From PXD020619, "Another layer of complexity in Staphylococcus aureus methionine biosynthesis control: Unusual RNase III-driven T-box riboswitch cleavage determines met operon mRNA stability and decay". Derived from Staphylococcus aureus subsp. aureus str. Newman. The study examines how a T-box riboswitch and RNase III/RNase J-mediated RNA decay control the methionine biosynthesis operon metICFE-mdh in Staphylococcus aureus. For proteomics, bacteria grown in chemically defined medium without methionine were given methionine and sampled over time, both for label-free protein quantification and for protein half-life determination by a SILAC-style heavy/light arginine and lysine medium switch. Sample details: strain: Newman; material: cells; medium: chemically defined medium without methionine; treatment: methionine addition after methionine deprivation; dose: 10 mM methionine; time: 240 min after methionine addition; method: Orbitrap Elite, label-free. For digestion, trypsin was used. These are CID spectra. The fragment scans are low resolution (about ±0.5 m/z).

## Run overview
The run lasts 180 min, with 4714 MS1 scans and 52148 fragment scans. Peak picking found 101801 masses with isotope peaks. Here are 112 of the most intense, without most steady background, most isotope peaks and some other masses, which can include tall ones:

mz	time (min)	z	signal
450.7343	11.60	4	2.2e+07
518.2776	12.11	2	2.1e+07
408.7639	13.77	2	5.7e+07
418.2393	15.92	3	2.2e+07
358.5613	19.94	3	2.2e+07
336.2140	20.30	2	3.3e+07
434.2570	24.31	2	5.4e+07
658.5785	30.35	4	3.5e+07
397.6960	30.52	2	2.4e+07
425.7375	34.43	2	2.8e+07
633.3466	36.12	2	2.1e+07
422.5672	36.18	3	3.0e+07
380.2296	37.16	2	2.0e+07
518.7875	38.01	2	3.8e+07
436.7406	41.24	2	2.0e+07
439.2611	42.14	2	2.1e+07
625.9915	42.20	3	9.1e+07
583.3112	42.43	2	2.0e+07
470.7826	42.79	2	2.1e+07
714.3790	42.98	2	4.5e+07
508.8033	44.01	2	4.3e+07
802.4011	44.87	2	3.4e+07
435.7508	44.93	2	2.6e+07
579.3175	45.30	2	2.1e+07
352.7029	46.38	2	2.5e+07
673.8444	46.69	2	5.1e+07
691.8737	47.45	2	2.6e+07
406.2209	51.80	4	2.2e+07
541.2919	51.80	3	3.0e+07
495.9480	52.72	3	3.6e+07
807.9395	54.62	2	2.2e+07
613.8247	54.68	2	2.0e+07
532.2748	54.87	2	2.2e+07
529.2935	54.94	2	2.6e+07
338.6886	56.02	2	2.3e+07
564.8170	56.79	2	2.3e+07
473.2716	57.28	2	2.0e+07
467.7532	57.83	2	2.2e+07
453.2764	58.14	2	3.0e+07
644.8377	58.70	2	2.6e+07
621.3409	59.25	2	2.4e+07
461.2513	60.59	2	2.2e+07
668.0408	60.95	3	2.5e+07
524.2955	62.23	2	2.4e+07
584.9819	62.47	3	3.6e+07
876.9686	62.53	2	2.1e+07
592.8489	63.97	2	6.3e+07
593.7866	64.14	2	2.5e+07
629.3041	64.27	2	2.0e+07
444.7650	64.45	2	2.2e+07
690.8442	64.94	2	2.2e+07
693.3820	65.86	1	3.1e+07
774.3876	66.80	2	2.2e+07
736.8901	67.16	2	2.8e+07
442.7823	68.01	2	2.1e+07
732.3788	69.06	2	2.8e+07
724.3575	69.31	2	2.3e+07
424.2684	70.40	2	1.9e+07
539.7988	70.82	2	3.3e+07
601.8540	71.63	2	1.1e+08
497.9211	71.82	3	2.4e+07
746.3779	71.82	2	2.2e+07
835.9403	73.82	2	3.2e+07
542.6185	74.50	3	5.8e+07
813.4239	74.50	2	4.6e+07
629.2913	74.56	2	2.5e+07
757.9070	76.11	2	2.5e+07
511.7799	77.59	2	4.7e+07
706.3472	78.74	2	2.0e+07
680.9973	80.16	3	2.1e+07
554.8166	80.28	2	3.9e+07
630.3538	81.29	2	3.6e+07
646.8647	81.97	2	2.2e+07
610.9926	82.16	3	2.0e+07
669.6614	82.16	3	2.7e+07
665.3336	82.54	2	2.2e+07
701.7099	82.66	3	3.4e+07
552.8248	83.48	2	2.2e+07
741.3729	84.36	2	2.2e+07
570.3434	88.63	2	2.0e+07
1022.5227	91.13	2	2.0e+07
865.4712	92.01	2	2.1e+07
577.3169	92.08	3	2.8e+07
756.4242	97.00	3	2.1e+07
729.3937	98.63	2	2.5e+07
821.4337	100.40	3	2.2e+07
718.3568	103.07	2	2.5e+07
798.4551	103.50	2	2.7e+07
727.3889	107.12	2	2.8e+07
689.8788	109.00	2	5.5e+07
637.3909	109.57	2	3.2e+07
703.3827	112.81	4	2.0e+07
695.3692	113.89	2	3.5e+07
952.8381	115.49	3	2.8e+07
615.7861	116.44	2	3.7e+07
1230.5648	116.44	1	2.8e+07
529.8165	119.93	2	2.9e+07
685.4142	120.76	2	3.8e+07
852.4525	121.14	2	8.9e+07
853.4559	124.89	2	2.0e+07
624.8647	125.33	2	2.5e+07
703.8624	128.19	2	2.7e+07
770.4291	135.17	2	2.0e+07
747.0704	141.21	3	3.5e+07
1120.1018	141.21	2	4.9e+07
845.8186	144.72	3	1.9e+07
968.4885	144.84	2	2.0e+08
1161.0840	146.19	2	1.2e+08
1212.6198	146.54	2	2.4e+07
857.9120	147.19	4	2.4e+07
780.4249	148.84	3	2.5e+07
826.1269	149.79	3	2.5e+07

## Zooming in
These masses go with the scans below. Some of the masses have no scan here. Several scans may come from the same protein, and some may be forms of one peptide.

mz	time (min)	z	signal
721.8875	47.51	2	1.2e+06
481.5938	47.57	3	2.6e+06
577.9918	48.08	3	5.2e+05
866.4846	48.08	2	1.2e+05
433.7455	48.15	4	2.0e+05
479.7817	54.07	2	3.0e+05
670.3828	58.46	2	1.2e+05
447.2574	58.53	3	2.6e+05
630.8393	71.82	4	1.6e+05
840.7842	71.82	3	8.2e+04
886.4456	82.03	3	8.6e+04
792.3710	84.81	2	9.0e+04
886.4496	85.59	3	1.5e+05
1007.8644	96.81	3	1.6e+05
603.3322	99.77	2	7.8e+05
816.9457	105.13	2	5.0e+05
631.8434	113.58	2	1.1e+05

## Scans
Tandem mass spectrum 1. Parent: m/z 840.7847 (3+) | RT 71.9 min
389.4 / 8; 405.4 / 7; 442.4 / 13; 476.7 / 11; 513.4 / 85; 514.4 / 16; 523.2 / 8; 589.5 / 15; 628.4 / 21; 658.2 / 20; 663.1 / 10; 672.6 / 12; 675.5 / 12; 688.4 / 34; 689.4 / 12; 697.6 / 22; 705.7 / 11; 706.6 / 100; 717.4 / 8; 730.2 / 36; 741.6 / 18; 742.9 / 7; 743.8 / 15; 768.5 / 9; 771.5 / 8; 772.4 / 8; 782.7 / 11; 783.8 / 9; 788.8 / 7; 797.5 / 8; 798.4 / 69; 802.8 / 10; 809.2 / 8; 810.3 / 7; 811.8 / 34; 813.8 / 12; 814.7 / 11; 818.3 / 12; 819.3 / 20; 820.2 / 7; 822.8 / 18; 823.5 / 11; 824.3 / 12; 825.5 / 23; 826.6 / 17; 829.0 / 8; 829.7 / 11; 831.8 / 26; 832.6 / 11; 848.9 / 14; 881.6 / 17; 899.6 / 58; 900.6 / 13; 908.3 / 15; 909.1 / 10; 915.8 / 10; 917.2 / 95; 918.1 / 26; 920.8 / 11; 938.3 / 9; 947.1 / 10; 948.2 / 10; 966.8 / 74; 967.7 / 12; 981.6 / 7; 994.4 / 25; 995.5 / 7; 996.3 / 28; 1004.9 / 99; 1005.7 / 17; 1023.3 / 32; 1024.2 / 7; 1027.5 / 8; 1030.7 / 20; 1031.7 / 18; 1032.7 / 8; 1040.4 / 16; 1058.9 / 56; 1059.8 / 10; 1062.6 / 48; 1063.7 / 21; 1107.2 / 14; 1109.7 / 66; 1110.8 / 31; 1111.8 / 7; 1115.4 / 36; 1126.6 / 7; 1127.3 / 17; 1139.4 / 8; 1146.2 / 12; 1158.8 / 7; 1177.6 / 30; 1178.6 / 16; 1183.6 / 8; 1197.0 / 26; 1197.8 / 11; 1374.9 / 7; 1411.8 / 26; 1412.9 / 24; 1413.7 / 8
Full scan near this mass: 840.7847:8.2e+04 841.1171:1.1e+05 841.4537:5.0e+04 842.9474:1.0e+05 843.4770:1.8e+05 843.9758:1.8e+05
Candidate: KYIALVHGNIPHDYGTIDAPIGR
Est. probability: 99%
Source protein: Pseudouridine synthase (NWMN_1108, A0A0H3K874)
Peak identities: 442.4 is y4, 513.4 is y5 +A, 628.4 is y6 +D, 741.6 is y7 +I, 899.6 is y9 +GT, 1062.6 is y10 +Y, 1177.6 is y11 +D, 1411.8 is y13 +PH, 706.6 is y13²⁺, 917.2 is y17²⁺, 966.8 is y18²⁺ +V, 1023.3 is y19²⁺ +L, 1058.9 is y20²⁺ +A, 1115.4 is y21²⁺ +I, 798.4 is y22³⁺ +Y, 405.4 is b3 +KYI, 688.4 is b6 +ALV, 825.5 is b7 +H, 1109.7 is b10 +GNI, 672.6 is b12²⁺ +PH, 730.2 is b13²⁺ +D, 811.8 is b14²⁺ +Y, 947.1 is b17²⁺ +GTI, 1004.9 is b18²⁺ +D, 589.5 is y11²⁺ or b5, 514.4 is y5 iso1, 689.4 is b6 iso1, 900.6 is y9 iso1, 1063.7 is y10 iso1, 1110.8 is b10 iso1, 1178.6 is y11 iso1, 1412.9 is y13 iso1

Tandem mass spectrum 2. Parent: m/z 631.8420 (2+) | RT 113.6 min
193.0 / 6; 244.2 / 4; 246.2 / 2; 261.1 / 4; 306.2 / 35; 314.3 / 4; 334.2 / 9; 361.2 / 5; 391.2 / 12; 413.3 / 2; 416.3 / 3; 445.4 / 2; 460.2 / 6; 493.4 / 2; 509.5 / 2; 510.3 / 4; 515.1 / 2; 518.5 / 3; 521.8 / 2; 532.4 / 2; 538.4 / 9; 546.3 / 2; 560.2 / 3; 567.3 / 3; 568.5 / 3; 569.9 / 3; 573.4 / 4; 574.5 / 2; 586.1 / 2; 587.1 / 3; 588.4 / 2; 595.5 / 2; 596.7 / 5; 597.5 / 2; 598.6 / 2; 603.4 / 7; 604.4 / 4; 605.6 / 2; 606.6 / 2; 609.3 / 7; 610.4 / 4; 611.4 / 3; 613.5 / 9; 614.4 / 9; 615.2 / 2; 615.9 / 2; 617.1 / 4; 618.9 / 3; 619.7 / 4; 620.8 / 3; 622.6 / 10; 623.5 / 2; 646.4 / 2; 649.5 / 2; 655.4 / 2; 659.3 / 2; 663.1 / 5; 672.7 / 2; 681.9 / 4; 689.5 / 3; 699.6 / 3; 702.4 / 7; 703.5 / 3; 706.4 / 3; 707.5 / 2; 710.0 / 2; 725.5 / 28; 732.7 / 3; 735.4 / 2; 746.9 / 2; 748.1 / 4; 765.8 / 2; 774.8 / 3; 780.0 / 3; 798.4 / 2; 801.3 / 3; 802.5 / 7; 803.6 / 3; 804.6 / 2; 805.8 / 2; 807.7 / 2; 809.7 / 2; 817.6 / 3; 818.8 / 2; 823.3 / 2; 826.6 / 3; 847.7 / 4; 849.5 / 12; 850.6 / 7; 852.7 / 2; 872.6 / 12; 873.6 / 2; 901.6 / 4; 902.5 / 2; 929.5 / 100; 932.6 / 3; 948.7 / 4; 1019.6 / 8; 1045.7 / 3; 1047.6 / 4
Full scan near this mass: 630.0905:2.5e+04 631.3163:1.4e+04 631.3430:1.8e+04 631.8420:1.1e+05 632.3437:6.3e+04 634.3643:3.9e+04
Candidate: (+57.02)-YIGFPLVGDPK
Est. probability: 90%
Source protein: Pseudouridine synthase (NWMN_1108, A0A0H3K874)
Peak identities: 244.2 is y2 +PK, 416.3 is y4 +GD, 725.5 is y7 +PLV, 872.6 is y8 +F, 929.5 is y9 +G, 334.2 is b2 +(+57.02)-YI, 391.2 is b3 +G, 538.4 is b4 +F, 1019.6 is b9, 306.2 is a2, 510.3 is a4, 622.6 is parent-H2O²⁺, 873.6 is y8 iso1

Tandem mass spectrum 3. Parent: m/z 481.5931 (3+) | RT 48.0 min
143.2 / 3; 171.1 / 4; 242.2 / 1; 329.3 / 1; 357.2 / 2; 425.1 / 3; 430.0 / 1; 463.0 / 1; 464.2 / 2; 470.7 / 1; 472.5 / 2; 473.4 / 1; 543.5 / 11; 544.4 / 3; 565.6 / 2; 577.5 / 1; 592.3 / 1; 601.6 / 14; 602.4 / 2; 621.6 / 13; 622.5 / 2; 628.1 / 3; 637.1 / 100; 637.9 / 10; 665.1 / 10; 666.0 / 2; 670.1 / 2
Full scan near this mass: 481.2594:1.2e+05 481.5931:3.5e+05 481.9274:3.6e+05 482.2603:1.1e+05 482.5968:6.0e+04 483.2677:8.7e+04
Candidate: GLADDIHYSVKPK
Est. probability: 90%
Source protein: Uncharacterized protein (NWMN_2063, A0A0H3KE83)
Peak identities: 543.5 is y9²⁺, 601.6 is y10²⁺ +D, 637.1 is y11²⁺ +A, 425.1 is y11³⁺, 171.1 is b2 +GL, 628.1 is y11-H2O²⁺, 143.2 is a2

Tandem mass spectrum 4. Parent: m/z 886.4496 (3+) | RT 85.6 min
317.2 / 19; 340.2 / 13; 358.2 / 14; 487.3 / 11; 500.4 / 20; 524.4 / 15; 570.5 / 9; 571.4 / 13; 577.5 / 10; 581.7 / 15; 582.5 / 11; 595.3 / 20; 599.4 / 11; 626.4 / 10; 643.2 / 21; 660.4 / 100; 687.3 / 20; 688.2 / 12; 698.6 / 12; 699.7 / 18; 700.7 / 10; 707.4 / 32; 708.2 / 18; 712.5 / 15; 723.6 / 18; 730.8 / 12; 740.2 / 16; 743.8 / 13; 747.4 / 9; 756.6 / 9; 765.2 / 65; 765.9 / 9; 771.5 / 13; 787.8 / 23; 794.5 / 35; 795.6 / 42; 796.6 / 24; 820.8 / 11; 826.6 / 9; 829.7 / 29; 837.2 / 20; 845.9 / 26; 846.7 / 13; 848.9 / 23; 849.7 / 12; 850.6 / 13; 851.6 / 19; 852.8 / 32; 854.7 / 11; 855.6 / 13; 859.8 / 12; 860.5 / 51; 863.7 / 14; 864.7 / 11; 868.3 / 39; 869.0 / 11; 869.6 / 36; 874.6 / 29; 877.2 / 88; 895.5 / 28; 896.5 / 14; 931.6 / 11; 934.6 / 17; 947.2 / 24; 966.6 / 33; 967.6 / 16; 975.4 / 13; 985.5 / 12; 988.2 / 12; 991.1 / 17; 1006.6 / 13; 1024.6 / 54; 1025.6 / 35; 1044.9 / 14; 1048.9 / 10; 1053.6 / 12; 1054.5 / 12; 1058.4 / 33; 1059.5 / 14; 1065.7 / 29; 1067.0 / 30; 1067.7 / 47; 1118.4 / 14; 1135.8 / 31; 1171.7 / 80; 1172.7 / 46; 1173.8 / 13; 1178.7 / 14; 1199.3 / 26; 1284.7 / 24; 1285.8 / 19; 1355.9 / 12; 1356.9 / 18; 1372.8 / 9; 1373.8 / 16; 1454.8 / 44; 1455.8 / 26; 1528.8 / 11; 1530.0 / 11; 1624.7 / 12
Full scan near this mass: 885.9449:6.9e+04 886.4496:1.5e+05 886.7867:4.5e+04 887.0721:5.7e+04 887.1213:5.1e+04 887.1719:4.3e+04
Candidate: GMVVHPSPGHYTNTLVNGLMYQIK isolated at M+1
Est. probability: 75%
Close rivals: GMVVHPSPGHYTN(+0.98)TLVNGLMYQIK 15%; GMVVHPSPGHYTNTLVN(+0.98)GLMYQIK 5%
The 1 Da shift has two readings: isotope or deamidation.
Source protein: Pseudouridine synthase (NWMN_1108, A0A0H3K874)
Peak identities (first sequence): 795.6 is y6, 852.8 is y7 +G, 966.6 is y8 +N, 1065.7 is y9 +V, 1178.7 is y10 +L, 829.7 is y14²⁺, 975.4 is y17²⁺ +PGH, 1067.0 is y19²⁺ +PS, 1135.8 is y20²⁺ +H, 524.4 is b5, 500.4 is b10²⁺, 740.2 is b14²⁺, 931.6 is b18²⁺, 988.2 is b19²⁺ +L, 1053.6 is b20²⁺ +M, 1199.3 is b22²⁺ +YQ, 967.6 is y8 iso1

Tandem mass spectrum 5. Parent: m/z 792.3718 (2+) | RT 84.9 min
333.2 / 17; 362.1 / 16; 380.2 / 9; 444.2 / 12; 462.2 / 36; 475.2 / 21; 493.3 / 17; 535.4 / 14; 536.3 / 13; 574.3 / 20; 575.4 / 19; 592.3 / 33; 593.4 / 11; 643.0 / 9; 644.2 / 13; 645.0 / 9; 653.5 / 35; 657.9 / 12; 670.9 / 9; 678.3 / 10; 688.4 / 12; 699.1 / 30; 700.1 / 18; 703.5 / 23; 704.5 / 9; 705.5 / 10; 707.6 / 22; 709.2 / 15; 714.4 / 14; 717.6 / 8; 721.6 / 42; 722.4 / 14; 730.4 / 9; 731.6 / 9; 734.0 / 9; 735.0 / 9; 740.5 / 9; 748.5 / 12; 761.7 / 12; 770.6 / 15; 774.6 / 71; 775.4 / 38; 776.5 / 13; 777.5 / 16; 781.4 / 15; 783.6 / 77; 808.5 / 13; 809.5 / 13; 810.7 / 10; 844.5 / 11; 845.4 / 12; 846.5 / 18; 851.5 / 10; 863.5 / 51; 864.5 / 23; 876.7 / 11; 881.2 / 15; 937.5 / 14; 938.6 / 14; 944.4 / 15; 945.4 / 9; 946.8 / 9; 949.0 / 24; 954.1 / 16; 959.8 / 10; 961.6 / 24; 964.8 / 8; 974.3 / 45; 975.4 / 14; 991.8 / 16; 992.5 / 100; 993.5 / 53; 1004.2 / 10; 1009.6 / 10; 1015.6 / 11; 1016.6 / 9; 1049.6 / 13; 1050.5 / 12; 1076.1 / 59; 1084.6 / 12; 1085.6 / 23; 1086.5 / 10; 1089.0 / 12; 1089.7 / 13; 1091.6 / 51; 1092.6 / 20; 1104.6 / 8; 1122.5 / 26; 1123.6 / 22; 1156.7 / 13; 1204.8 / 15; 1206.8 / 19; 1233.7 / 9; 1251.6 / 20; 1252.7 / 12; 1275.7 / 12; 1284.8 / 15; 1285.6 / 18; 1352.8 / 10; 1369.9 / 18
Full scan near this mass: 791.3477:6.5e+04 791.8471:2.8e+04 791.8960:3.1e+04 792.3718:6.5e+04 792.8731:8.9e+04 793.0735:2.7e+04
Candidate: DYTLVEC(+57.02)QLETGR
Est. probability: 99%
Source protein: Pseudouridine synthase (NWMN_1108, A0A0H3K874)
Peak identities: 333.2 is y3 +TGR, 462.2 is y4 +E, 703.5 is y6 +QL, 863.5 is y7 +C(+57.02), 992.5 is y8 +E, 1091.6 is y9 +V, 1204.8 is y10 +L, 653.5 is y11²⁺ +T, 735.0 is y12²⁺ +Y, 380.2 is b3 +DYT, 493.3 is b4 +L, 592.3 is b5 +V, 721.6 is b6 +E, 1009.6 is b8 +C(+57.02)Q, 1122.5 is b9 +L, 1251.6 is b10 +E, 845.4 is y7-H2O, 362.1 is b3-H2O, 475.2 is b4-H2O, 574.3 is b5-H2O, 783.6 is parent-H2O²⁺, 593.4 is b5 iso1, 704.5 is y6 iso1, 722.4 is b6 iso1, 864.5 is y7 iso1, 993.5 is y8 iso1, 1092.6 is y9 iso1, 1123.6 is b9 iso1, 1252.7 is b10 iso1

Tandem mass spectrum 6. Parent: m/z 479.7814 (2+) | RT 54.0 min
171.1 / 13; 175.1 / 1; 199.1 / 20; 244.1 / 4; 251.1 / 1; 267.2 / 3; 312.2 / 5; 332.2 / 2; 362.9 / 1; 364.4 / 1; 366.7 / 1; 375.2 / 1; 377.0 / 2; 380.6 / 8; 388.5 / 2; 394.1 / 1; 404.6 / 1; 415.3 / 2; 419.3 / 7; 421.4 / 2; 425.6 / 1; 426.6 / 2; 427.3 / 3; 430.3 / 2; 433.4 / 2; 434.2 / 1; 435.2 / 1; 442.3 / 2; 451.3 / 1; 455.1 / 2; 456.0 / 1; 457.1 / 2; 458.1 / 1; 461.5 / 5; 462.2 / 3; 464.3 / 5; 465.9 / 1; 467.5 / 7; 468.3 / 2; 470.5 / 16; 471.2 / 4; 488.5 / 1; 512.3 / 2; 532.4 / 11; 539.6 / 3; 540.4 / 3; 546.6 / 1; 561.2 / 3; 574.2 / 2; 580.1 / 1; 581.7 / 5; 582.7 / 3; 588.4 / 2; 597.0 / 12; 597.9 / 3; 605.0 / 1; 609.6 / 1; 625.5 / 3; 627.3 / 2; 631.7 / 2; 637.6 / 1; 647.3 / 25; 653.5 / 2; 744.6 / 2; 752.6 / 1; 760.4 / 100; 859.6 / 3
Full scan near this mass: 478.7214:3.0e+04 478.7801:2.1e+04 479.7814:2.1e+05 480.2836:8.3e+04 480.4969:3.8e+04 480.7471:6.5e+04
Candidate: VVIDLSNAK
Est. probability: 99%
Source protein: Uncharacterized protein (NWMN_2063, A0A0H3KE83)
Peak identities: 332.2 is y3 +NAK, 419.3 is y4 +S, 532.4 is y5 +L, 647.3 is y6 +D, 760.4 is y7 +I, 859.6 is y8 +V, 199.1 is b2 +VV, 312.2 is b3 +I, 427.3 is b4 +D, 627.3 is b6 +LS, 171.1 is a2, 470.5 is parent-H2O²⁺

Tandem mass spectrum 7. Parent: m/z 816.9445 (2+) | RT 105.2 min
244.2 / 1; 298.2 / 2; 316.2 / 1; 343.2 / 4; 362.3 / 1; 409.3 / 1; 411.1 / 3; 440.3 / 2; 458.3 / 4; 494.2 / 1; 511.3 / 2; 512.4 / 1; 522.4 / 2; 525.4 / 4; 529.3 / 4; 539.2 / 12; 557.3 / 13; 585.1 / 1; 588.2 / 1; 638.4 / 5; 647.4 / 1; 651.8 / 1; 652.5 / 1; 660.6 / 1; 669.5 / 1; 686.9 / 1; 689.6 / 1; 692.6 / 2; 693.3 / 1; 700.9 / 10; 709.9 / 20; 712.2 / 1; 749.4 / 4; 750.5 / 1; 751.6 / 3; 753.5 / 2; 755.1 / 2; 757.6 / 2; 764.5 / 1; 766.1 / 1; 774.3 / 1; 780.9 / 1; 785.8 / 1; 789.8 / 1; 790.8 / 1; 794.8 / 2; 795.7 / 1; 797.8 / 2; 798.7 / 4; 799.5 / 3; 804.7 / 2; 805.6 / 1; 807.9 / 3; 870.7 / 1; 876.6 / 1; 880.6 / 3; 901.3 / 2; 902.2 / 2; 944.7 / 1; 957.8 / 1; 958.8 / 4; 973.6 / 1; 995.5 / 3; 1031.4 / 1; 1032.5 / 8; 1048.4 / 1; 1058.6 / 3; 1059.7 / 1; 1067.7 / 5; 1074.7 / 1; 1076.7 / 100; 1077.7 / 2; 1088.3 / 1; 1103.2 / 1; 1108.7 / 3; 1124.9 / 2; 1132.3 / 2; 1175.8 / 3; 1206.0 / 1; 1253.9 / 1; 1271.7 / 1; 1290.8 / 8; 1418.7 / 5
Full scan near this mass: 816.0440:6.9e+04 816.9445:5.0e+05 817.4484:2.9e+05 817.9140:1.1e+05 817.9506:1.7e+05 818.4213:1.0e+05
Candidate: TIQDVPVEILYNTK
Est. probability: 99%
Source protein: Uncharacterized protein (NWMN_2063, A0A0H3KE83)
Peak identities: 525.4 is y4, 638.4 is y5 +L, 751.6 is y6 +I, 880.6 is y7 +E, 1076.7 is y9 +PV, 1175.8 is y10 +V, 1290.8 is y11 +D, 1418.7 is y12 +Q, 709.9 is y12²⁺, 343.2 is b3 +TIQ, 458.3 is b4 +D, 557.3 is b5 +V, 995.5 is b9, 1108.7 is b10 +L, 1058.6 is y9-H2O, 700.9 is y12-H2O²⁺, 440.3 is b4-H2O, 529.3 is a5, 539.2 is y9²⁺ or b5-H2O, 1077.7 is y9 iso1

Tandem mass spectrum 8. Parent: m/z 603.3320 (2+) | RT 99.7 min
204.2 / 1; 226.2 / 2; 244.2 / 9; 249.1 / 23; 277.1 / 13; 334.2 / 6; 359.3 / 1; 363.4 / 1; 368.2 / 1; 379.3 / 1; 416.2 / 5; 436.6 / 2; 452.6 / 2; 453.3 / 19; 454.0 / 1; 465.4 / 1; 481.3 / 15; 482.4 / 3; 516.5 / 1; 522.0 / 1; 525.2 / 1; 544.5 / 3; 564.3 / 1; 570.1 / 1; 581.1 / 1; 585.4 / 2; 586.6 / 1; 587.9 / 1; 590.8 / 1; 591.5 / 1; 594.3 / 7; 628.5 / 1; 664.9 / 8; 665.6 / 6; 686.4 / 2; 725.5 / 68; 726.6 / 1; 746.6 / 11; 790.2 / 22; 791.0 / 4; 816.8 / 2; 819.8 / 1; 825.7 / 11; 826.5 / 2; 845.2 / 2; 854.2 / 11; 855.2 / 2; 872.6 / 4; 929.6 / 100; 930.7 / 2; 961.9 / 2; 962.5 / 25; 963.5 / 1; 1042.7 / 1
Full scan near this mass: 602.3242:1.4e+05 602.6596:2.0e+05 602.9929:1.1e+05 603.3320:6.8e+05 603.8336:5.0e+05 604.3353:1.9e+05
Compared with scan 2, the neutral mass is about 57.02 Da lighter. Shared peaks include scan 2's y2, y4, y7, y8 and y9. Shifted by that mass: that scan's b2 to 277.1, b3 to 334.2, b4 to 481.3, b9 to 962.5.
Candidate: YIGFPLVGDPK
Est. probability: 99%
Source protein: Pseudouridine synthase (NWMN_1108, A0A0H3K874)
Peak identities: 244.2 is y2 +PK, 416.2 is y4 +GD, 725.5 is y7 +PLV, 872.6 is y8 +F, 929.6 is y9 +G, 277.1 is b2 +YI, 334.2 is b3 +G, 481.3 is b4 +F, 962.5 is b9, 249.1 is a2, 453.3 is a4, 594.3 is parent-H2O²⁺, 482.4 is b4 iso1, 726.6 is y7 iso1, 930.7 is y9 iso1, 963.5 is b9 iso1

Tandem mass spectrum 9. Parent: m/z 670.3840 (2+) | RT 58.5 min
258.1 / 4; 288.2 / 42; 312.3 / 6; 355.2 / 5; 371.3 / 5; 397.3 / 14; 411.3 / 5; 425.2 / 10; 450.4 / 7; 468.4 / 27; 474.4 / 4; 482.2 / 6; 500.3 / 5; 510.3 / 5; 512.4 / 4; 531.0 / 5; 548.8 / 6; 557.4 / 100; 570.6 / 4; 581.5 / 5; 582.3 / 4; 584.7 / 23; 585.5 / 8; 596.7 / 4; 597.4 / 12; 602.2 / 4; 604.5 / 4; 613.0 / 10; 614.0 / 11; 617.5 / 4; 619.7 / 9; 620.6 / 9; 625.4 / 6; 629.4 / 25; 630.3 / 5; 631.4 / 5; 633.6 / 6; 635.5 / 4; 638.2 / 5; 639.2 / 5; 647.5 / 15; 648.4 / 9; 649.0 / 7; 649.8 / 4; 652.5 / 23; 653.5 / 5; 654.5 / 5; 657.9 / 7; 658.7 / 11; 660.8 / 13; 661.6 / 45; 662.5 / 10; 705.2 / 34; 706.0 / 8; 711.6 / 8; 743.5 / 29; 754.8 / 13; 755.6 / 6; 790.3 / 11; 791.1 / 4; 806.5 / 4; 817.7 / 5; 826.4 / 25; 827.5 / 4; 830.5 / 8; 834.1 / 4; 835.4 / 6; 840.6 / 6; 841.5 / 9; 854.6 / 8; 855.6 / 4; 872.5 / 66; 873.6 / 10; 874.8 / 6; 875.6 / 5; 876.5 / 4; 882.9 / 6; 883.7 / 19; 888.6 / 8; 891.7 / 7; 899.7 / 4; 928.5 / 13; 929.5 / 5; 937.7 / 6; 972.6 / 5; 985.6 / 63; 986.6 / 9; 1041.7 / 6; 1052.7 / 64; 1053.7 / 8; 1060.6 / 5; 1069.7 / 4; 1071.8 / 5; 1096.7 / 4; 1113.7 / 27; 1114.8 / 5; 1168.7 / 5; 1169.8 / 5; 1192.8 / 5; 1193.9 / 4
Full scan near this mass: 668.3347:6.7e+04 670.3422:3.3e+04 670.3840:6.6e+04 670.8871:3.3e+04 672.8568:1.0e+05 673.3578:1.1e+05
Candidate: IIKIENPEDLR
Est. probability: 99%
Source protein: Uncharacterized protein (NWMN_2063, A0A0H3KE83)
Peak identities: 288.2 is y2 +LR, 629.4 is y5 +PED, 743.5 is y6 +N, 872.5 is y7 +E, 985.6 is y8 +I, 1113.7 is y9 +K, 557.4 is y9²⁺, 614.0 is y10²⁺ +I, 468.4 is b4, 597.4 is b5 +E, 711.6 is b6 +N, 937.7 is b8 +PE, 1052.7 is b9 +D, 450.4 is b4-H2O, 661.6 is parent-H2O²⁺, 630.3 is y5 iso1, 873.6 is y7 iso1, 986.6 is y8 iso1, 1053.7 is b9 iso1, 1114.8 is y9 iso1

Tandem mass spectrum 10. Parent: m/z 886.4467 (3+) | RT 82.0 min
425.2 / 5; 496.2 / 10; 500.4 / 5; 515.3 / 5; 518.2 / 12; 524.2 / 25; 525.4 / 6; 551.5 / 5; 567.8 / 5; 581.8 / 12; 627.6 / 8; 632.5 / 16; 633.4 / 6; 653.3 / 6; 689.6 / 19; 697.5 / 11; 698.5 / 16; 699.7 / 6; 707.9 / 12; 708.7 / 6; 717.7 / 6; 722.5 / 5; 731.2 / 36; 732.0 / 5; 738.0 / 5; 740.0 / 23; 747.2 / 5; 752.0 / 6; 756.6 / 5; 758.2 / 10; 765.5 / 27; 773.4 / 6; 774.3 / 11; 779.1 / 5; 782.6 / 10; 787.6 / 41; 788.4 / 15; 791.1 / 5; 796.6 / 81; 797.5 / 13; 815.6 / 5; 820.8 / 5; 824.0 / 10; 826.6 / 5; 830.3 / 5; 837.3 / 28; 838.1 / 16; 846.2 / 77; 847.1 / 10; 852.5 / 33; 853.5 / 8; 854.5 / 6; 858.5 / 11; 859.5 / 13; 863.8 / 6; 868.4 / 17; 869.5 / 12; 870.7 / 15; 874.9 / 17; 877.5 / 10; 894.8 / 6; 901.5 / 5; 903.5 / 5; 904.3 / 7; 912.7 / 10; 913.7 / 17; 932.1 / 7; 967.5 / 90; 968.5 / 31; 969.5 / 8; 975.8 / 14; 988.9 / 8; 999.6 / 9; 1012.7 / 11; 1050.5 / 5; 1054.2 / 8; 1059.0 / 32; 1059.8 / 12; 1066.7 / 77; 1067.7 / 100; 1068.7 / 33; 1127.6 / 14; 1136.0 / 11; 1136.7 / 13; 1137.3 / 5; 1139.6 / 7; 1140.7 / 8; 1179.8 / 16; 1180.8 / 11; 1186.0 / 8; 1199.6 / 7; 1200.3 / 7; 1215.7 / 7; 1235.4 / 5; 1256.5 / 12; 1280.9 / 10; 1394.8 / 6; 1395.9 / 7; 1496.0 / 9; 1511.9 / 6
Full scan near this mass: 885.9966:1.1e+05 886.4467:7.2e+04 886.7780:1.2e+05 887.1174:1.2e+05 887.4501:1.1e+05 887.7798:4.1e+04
Candidate: GMVVHPSPGHYTNTLVN(+0.98)GLMYQIK
Est. probability: 99%
Source protein: Pseudouridine synthase (NWMN_1108, A0A0H3K874)
Peak identities: 551.5 is y4, 852.5 is y7 +GLM, 967.5 is y8 +N(+0.98), 1066.7 is y9 +V, 1179.8 is y10 +L, 1280.9 is y11 +T, 1394.8 is y12 +N, 1496.0 is y13 +T, 975.8 is y17²⁺, 1067.7 is y19²⁺ +PS, 1186.0 is y21²⁺ +VH, 1235.4 is y22²⁺ +V, 824.0 is y22³⁺, 524.2 is b5, 999.6 is b10, 500.4 is b10²⁺, 632.5 is b12²⁺ +YT, 796.6 is b15²⁺ +NTL, 846.2 is b16²⁺ +V, 903.5 is b17²⁺ +N(+0.98), 932.1 is b18²⁺ +G, 988.9 is b19²⁺ +L, 1054.2 is b20²⁺ +M, 1199.6 is b22²⁺ +YQ, 1256.5 is b23²⁺ +I, 1136.0 is b21²⁺ or y20²⁺, 525.4 is b5 iso1, 853.5 is y7 iso1, 968.5 is y8 iso1, 1180.8 is y10 iso1

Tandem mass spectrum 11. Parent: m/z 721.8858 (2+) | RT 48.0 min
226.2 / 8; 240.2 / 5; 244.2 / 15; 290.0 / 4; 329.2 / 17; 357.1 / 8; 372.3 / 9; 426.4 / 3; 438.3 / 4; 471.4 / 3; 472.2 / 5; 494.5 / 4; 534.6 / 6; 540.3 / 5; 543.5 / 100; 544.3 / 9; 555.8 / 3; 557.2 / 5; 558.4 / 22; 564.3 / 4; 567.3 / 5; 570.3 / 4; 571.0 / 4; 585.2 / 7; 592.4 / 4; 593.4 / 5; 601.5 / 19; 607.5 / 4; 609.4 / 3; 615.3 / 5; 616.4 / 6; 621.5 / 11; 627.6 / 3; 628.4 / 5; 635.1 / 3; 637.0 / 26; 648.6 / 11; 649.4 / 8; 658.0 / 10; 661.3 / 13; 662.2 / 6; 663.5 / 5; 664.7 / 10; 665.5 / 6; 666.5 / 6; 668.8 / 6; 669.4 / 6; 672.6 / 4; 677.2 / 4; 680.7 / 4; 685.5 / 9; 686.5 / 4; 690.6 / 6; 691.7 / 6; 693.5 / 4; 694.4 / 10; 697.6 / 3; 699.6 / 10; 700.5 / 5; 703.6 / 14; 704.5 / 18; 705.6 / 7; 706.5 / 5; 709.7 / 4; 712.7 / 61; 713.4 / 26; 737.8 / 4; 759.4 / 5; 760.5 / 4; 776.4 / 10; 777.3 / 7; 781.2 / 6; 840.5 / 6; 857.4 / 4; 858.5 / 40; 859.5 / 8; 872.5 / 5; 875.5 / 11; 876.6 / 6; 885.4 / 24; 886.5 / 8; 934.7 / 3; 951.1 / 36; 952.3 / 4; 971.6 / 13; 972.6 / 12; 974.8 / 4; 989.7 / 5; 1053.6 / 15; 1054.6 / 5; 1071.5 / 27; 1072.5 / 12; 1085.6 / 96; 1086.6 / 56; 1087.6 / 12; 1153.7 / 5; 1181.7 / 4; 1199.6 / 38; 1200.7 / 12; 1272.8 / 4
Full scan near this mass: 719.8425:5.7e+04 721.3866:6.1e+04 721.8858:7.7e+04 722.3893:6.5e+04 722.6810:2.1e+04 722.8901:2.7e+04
Candidate: GLADDIHYSVKPK
Est. probability: 99%
Source protein: Uncharacterized protein (NWMN_2063, A0A0H3KE83)
Peak identities: 244.2 is y2 +PK, 372.3 is y3 +K, 471.4 is y4 +V, 558.4 is y5 +S, 858.5 is y7 +HY, 971.6 is y8 +I, 1086.6 is y9 +D, 601.5 is y10²⁺ +D, 1272.8 is y11 +A, 637.0 is y11²⁺, 357.1 is b4, 472.2 is b5 +D, 885.4 is b8 +IHY, 1071.5 is b10 +SV, 1199.6 is b11 +K, 226.2 is y2-H2O, 540.3 is y5-H2O, 840.5 is y7-H2O, 567.3 is b6-H2O, 1053.6 is b10-H2O, 329.2 is a4, 694.4 is a7, 857.4 is a8, 704.5 is y6-NH3 or b7-H2O, 712.7 is parent-H2O²⁺, 859.5 is y7 iso1, 886.5 is b8 iso1, 1054.6 is b10-H2O iso1, 1072.5 is b10 iso1, 1087.6 is y9 iso1, 1200.7 is b11 iso1

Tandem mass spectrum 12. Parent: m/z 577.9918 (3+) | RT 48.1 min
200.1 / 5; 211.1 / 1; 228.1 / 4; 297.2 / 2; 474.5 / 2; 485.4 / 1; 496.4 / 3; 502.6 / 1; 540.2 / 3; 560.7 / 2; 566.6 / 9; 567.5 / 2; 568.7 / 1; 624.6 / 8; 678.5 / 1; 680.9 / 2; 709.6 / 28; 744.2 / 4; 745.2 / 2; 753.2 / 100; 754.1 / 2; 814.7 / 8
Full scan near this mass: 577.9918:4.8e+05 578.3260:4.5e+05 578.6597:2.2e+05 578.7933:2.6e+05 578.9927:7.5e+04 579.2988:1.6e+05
Candidate: NLSGINGEIRPGIVHR
Est. probability: 90%
Source protein: Pseudouridine synthase (NWMN_1108, A0A0H3K874)
Peak identities: 624.6 is y11²⁺, 709.6 is y13²⁺ +GI, 753.2 is y14²⁺ +S, 540.2 is y15³⁺ +L, 228.1 is b2 +NL, 744.2 is y14-H2O²⁺, 496.4 is y14-H2O³⁺, 200.1 is a2

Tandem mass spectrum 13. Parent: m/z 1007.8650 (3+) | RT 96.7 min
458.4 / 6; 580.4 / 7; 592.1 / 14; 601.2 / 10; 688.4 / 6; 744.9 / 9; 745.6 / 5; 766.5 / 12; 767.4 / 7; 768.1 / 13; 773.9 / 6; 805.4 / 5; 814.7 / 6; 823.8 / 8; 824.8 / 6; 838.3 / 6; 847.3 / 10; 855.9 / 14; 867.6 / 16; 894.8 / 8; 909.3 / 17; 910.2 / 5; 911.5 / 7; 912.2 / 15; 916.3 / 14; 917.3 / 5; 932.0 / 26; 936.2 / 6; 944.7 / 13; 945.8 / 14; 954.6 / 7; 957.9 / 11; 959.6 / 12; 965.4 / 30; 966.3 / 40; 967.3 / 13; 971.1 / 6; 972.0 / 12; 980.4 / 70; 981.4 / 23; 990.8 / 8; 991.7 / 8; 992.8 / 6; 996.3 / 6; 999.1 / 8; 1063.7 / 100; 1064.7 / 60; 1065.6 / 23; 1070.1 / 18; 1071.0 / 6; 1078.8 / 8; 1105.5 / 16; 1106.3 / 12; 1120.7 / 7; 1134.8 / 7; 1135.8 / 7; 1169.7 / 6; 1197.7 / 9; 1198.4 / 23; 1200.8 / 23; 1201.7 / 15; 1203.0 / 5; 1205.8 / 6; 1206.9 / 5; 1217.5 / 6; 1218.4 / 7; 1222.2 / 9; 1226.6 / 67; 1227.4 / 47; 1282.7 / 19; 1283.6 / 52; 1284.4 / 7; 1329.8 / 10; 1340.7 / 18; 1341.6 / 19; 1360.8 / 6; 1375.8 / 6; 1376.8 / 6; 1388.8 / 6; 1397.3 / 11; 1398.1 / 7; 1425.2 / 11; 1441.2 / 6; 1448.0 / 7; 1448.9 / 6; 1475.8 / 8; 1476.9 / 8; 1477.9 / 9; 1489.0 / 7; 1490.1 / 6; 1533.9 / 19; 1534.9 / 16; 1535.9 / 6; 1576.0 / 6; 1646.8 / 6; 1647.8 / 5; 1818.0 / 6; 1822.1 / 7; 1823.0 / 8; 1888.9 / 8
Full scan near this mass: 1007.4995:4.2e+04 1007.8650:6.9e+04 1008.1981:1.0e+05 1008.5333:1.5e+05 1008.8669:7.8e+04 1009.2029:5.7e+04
Candidate: KTLDIGGQALHAGLIGFEHPVTGEYIER
Est. probability: 99%
Source protein: Pseudouridine synthase (NWMN_1108, A0A0H3K874)
Peak identities: 580.4 is y4, 766.5 is y6 +GE, 867.6 is y7 +T, 1063.7 is y9 +PV, 1200.8 is y10 +H, 1329.8 is y11 +E, 1476.9 is y12 +F, 1533.9 is y13 +G, 1646.8 is y14 +I, 909.3 is y16²⁺ +GL, 944.7 is y17²⁺ +A, 1105.5 is y20²⁺ +ALH, 1197.7 is y22²⁺ +GQ, 1226.6 is y23²⁺ +G, 1282.7 is y24²⁺ +I, 855.9 is y24³⁺, 965.4 is y27³⁺ +TLD, 458.4 is b4, 1134.8 is b11, 1205.8 is b12 +A, 1375.8 is b14 +GL, 688.4 is b14²⁺, 1489.0 is b15 +I, 744.9 is b15²⁺, 847.3 is b17²⁺ +GF, 1822.1 is b18 +E, 980.4 is b19²⁺ +H, 767.4 is y6 iso1, 1064.7 is y9 iso1, 1201.7 is y10 iso1, 1206.9 is b12 iso1, 1376.8 is b14 iso1, 1477.9 is y12 iso1, 1490.1 is b15 iso1, 1534.9 is y13 iso1, 1647.8 is y14 iso1, 1823.0 is b18 iso1

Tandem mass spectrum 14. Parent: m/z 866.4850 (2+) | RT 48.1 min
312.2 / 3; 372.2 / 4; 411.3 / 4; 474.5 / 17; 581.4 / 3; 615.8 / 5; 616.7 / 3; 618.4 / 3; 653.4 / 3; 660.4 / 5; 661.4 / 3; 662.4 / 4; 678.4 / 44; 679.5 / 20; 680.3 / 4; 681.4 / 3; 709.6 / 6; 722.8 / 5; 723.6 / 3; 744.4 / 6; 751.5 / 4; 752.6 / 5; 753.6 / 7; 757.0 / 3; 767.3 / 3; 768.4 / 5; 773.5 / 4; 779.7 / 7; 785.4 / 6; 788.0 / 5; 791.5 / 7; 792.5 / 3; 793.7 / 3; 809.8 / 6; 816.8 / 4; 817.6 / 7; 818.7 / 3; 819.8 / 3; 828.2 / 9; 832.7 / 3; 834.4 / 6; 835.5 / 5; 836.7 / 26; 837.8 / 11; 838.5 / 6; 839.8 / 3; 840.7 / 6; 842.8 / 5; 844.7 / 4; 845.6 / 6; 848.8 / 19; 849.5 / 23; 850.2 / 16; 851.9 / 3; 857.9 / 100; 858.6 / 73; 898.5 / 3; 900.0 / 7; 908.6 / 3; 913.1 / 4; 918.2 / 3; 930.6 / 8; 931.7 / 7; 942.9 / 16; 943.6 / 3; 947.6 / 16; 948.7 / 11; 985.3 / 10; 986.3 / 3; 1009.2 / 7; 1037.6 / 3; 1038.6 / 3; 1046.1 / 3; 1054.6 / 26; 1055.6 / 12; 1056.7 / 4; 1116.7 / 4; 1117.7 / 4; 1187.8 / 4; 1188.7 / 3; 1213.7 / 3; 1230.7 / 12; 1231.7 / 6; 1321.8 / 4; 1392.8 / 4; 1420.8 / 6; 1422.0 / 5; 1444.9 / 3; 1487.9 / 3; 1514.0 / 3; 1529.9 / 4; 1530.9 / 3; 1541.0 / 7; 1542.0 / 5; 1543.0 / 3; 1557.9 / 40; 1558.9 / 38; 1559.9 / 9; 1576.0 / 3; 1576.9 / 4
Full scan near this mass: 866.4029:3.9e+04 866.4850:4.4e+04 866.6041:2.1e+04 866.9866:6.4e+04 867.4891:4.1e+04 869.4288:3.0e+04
Candidate: NLSGINGEIRPGIVHR
Est. probability: 99%
Source protein: Pseudouridine synthase (NWMN_1108, A0A0H3K874)
Peak identities: 312.2 is y2 +HR, 411.3 is y3 +V, 678.4 is y6 +PGI, 834.4 is y7 +R, 947.6 is y8 +I, 474.5 is y8²⁺, 372.2 is b4, 785.4 is b8, 898.5 is b9 +I, 1054.6 is b10 +R, 1321.8 is b13 +PGI, 1420.8 is b14 +V, 1557.9 is b15 +H, 660.4 is y6-H2O, 817.6 is y7-NH3, 930.6 is y8-NH3, 1116.7 is y10-NH3, 1230.7 is y11-NH3, 768.4 is b8-NH3, 1037.6 is b10-NH3, 857.9 is parent-H2O²⁺, 679.5 is y6 iso1, 818.7 is y7-NH3 iso1, 948.7 is y8 iso1, 1055.6 is b10 iso1, 1117.7 is y10-NH3 iso1, 1231.7 is y11-NH3 iso1, 1558.9 is b15 iso1

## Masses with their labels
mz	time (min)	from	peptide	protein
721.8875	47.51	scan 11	GLADDIHYSVKPK	Uncharacterized protein (A0A0H3KE83)
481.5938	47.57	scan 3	GLADDIHYSVKPK	Uncharacterized protein (A0A0H3KE83)
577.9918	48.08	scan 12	NLSGINGEIRPGIVHR	Pseudouridine synthase (A0A0H3K874)
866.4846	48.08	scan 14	NLSGINGEIRPGIVHR	Pseudouridine synthase (A0A0H3K874)
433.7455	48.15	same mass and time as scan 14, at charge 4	NLSGINGEIRPGIVHR	Pseudouridine synthase (A0A0H3K874)
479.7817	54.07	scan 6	VVIDLSNAK	Uncharacterized protein (A0A0H3KE83)
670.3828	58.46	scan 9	IIKIENPEDLR	Uncharacterized protein (A0A0H3KE83)
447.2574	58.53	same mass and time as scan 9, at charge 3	IIKIENPEDLR	Uncharacterized protein (A0A0H3KE83)
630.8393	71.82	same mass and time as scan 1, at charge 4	KYIALVHGNIPHDYGTIDAPIGR	Pseudouridine synthase (A0A0H3K874)
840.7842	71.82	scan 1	KYIALVHGNIPHDYGTIDAPIGR	Pseudouridine synthase (A0A0H3K874)
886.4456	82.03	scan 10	GMVVHPSPGHYTNTLVN(+0.98)GLMYQIK	Pseudouridine synthase (A0A0H3K874)
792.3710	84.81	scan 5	DYTLVEC(+57.02)QLETGR	Pseudouridine synthase (A0A0H3K874)
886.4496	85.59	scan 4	GMVVHPSPGHYTNTLVNGLMYQIK isolated at M+1 (uncertain)	Pseudouridine synthase (A0A0H3K874)
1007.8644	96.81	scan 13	KTLDIGGQALHAGLIGFEHPVTGEYIER	Pseudouridine synthase (A0A0H3K874)
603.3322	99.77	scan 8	YIGFPLVGDPK	Pseudouridine synthase (A0A0H3K874)
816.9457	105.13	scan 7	TIQDVPVEILYNTK	Uncharacterized protein (A0A0H3KE83)
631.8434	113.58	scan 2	(+57.02)-YIGFPLVGDPK	Pseudouridine synthase (A0A0H3K874)

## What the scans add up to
- Scans 1, 2, 4, 5, 8, 10, 12, 13 and 14: 6 peptides of Pseudouridine synthase (NWMN_1108, A0A0H3K874). These scans cover residues 98-137, 170-192, 221-233, 243-253 and 258-285 of its 305 residues.
- Scans 3, 6, 7, 9 and 11: 4 peptides of Uncharacterized protein (NWMN_2063, A0A0H3KE83). These scans cover residues 43-56, 78-97 and 109-121 of its 310 residues.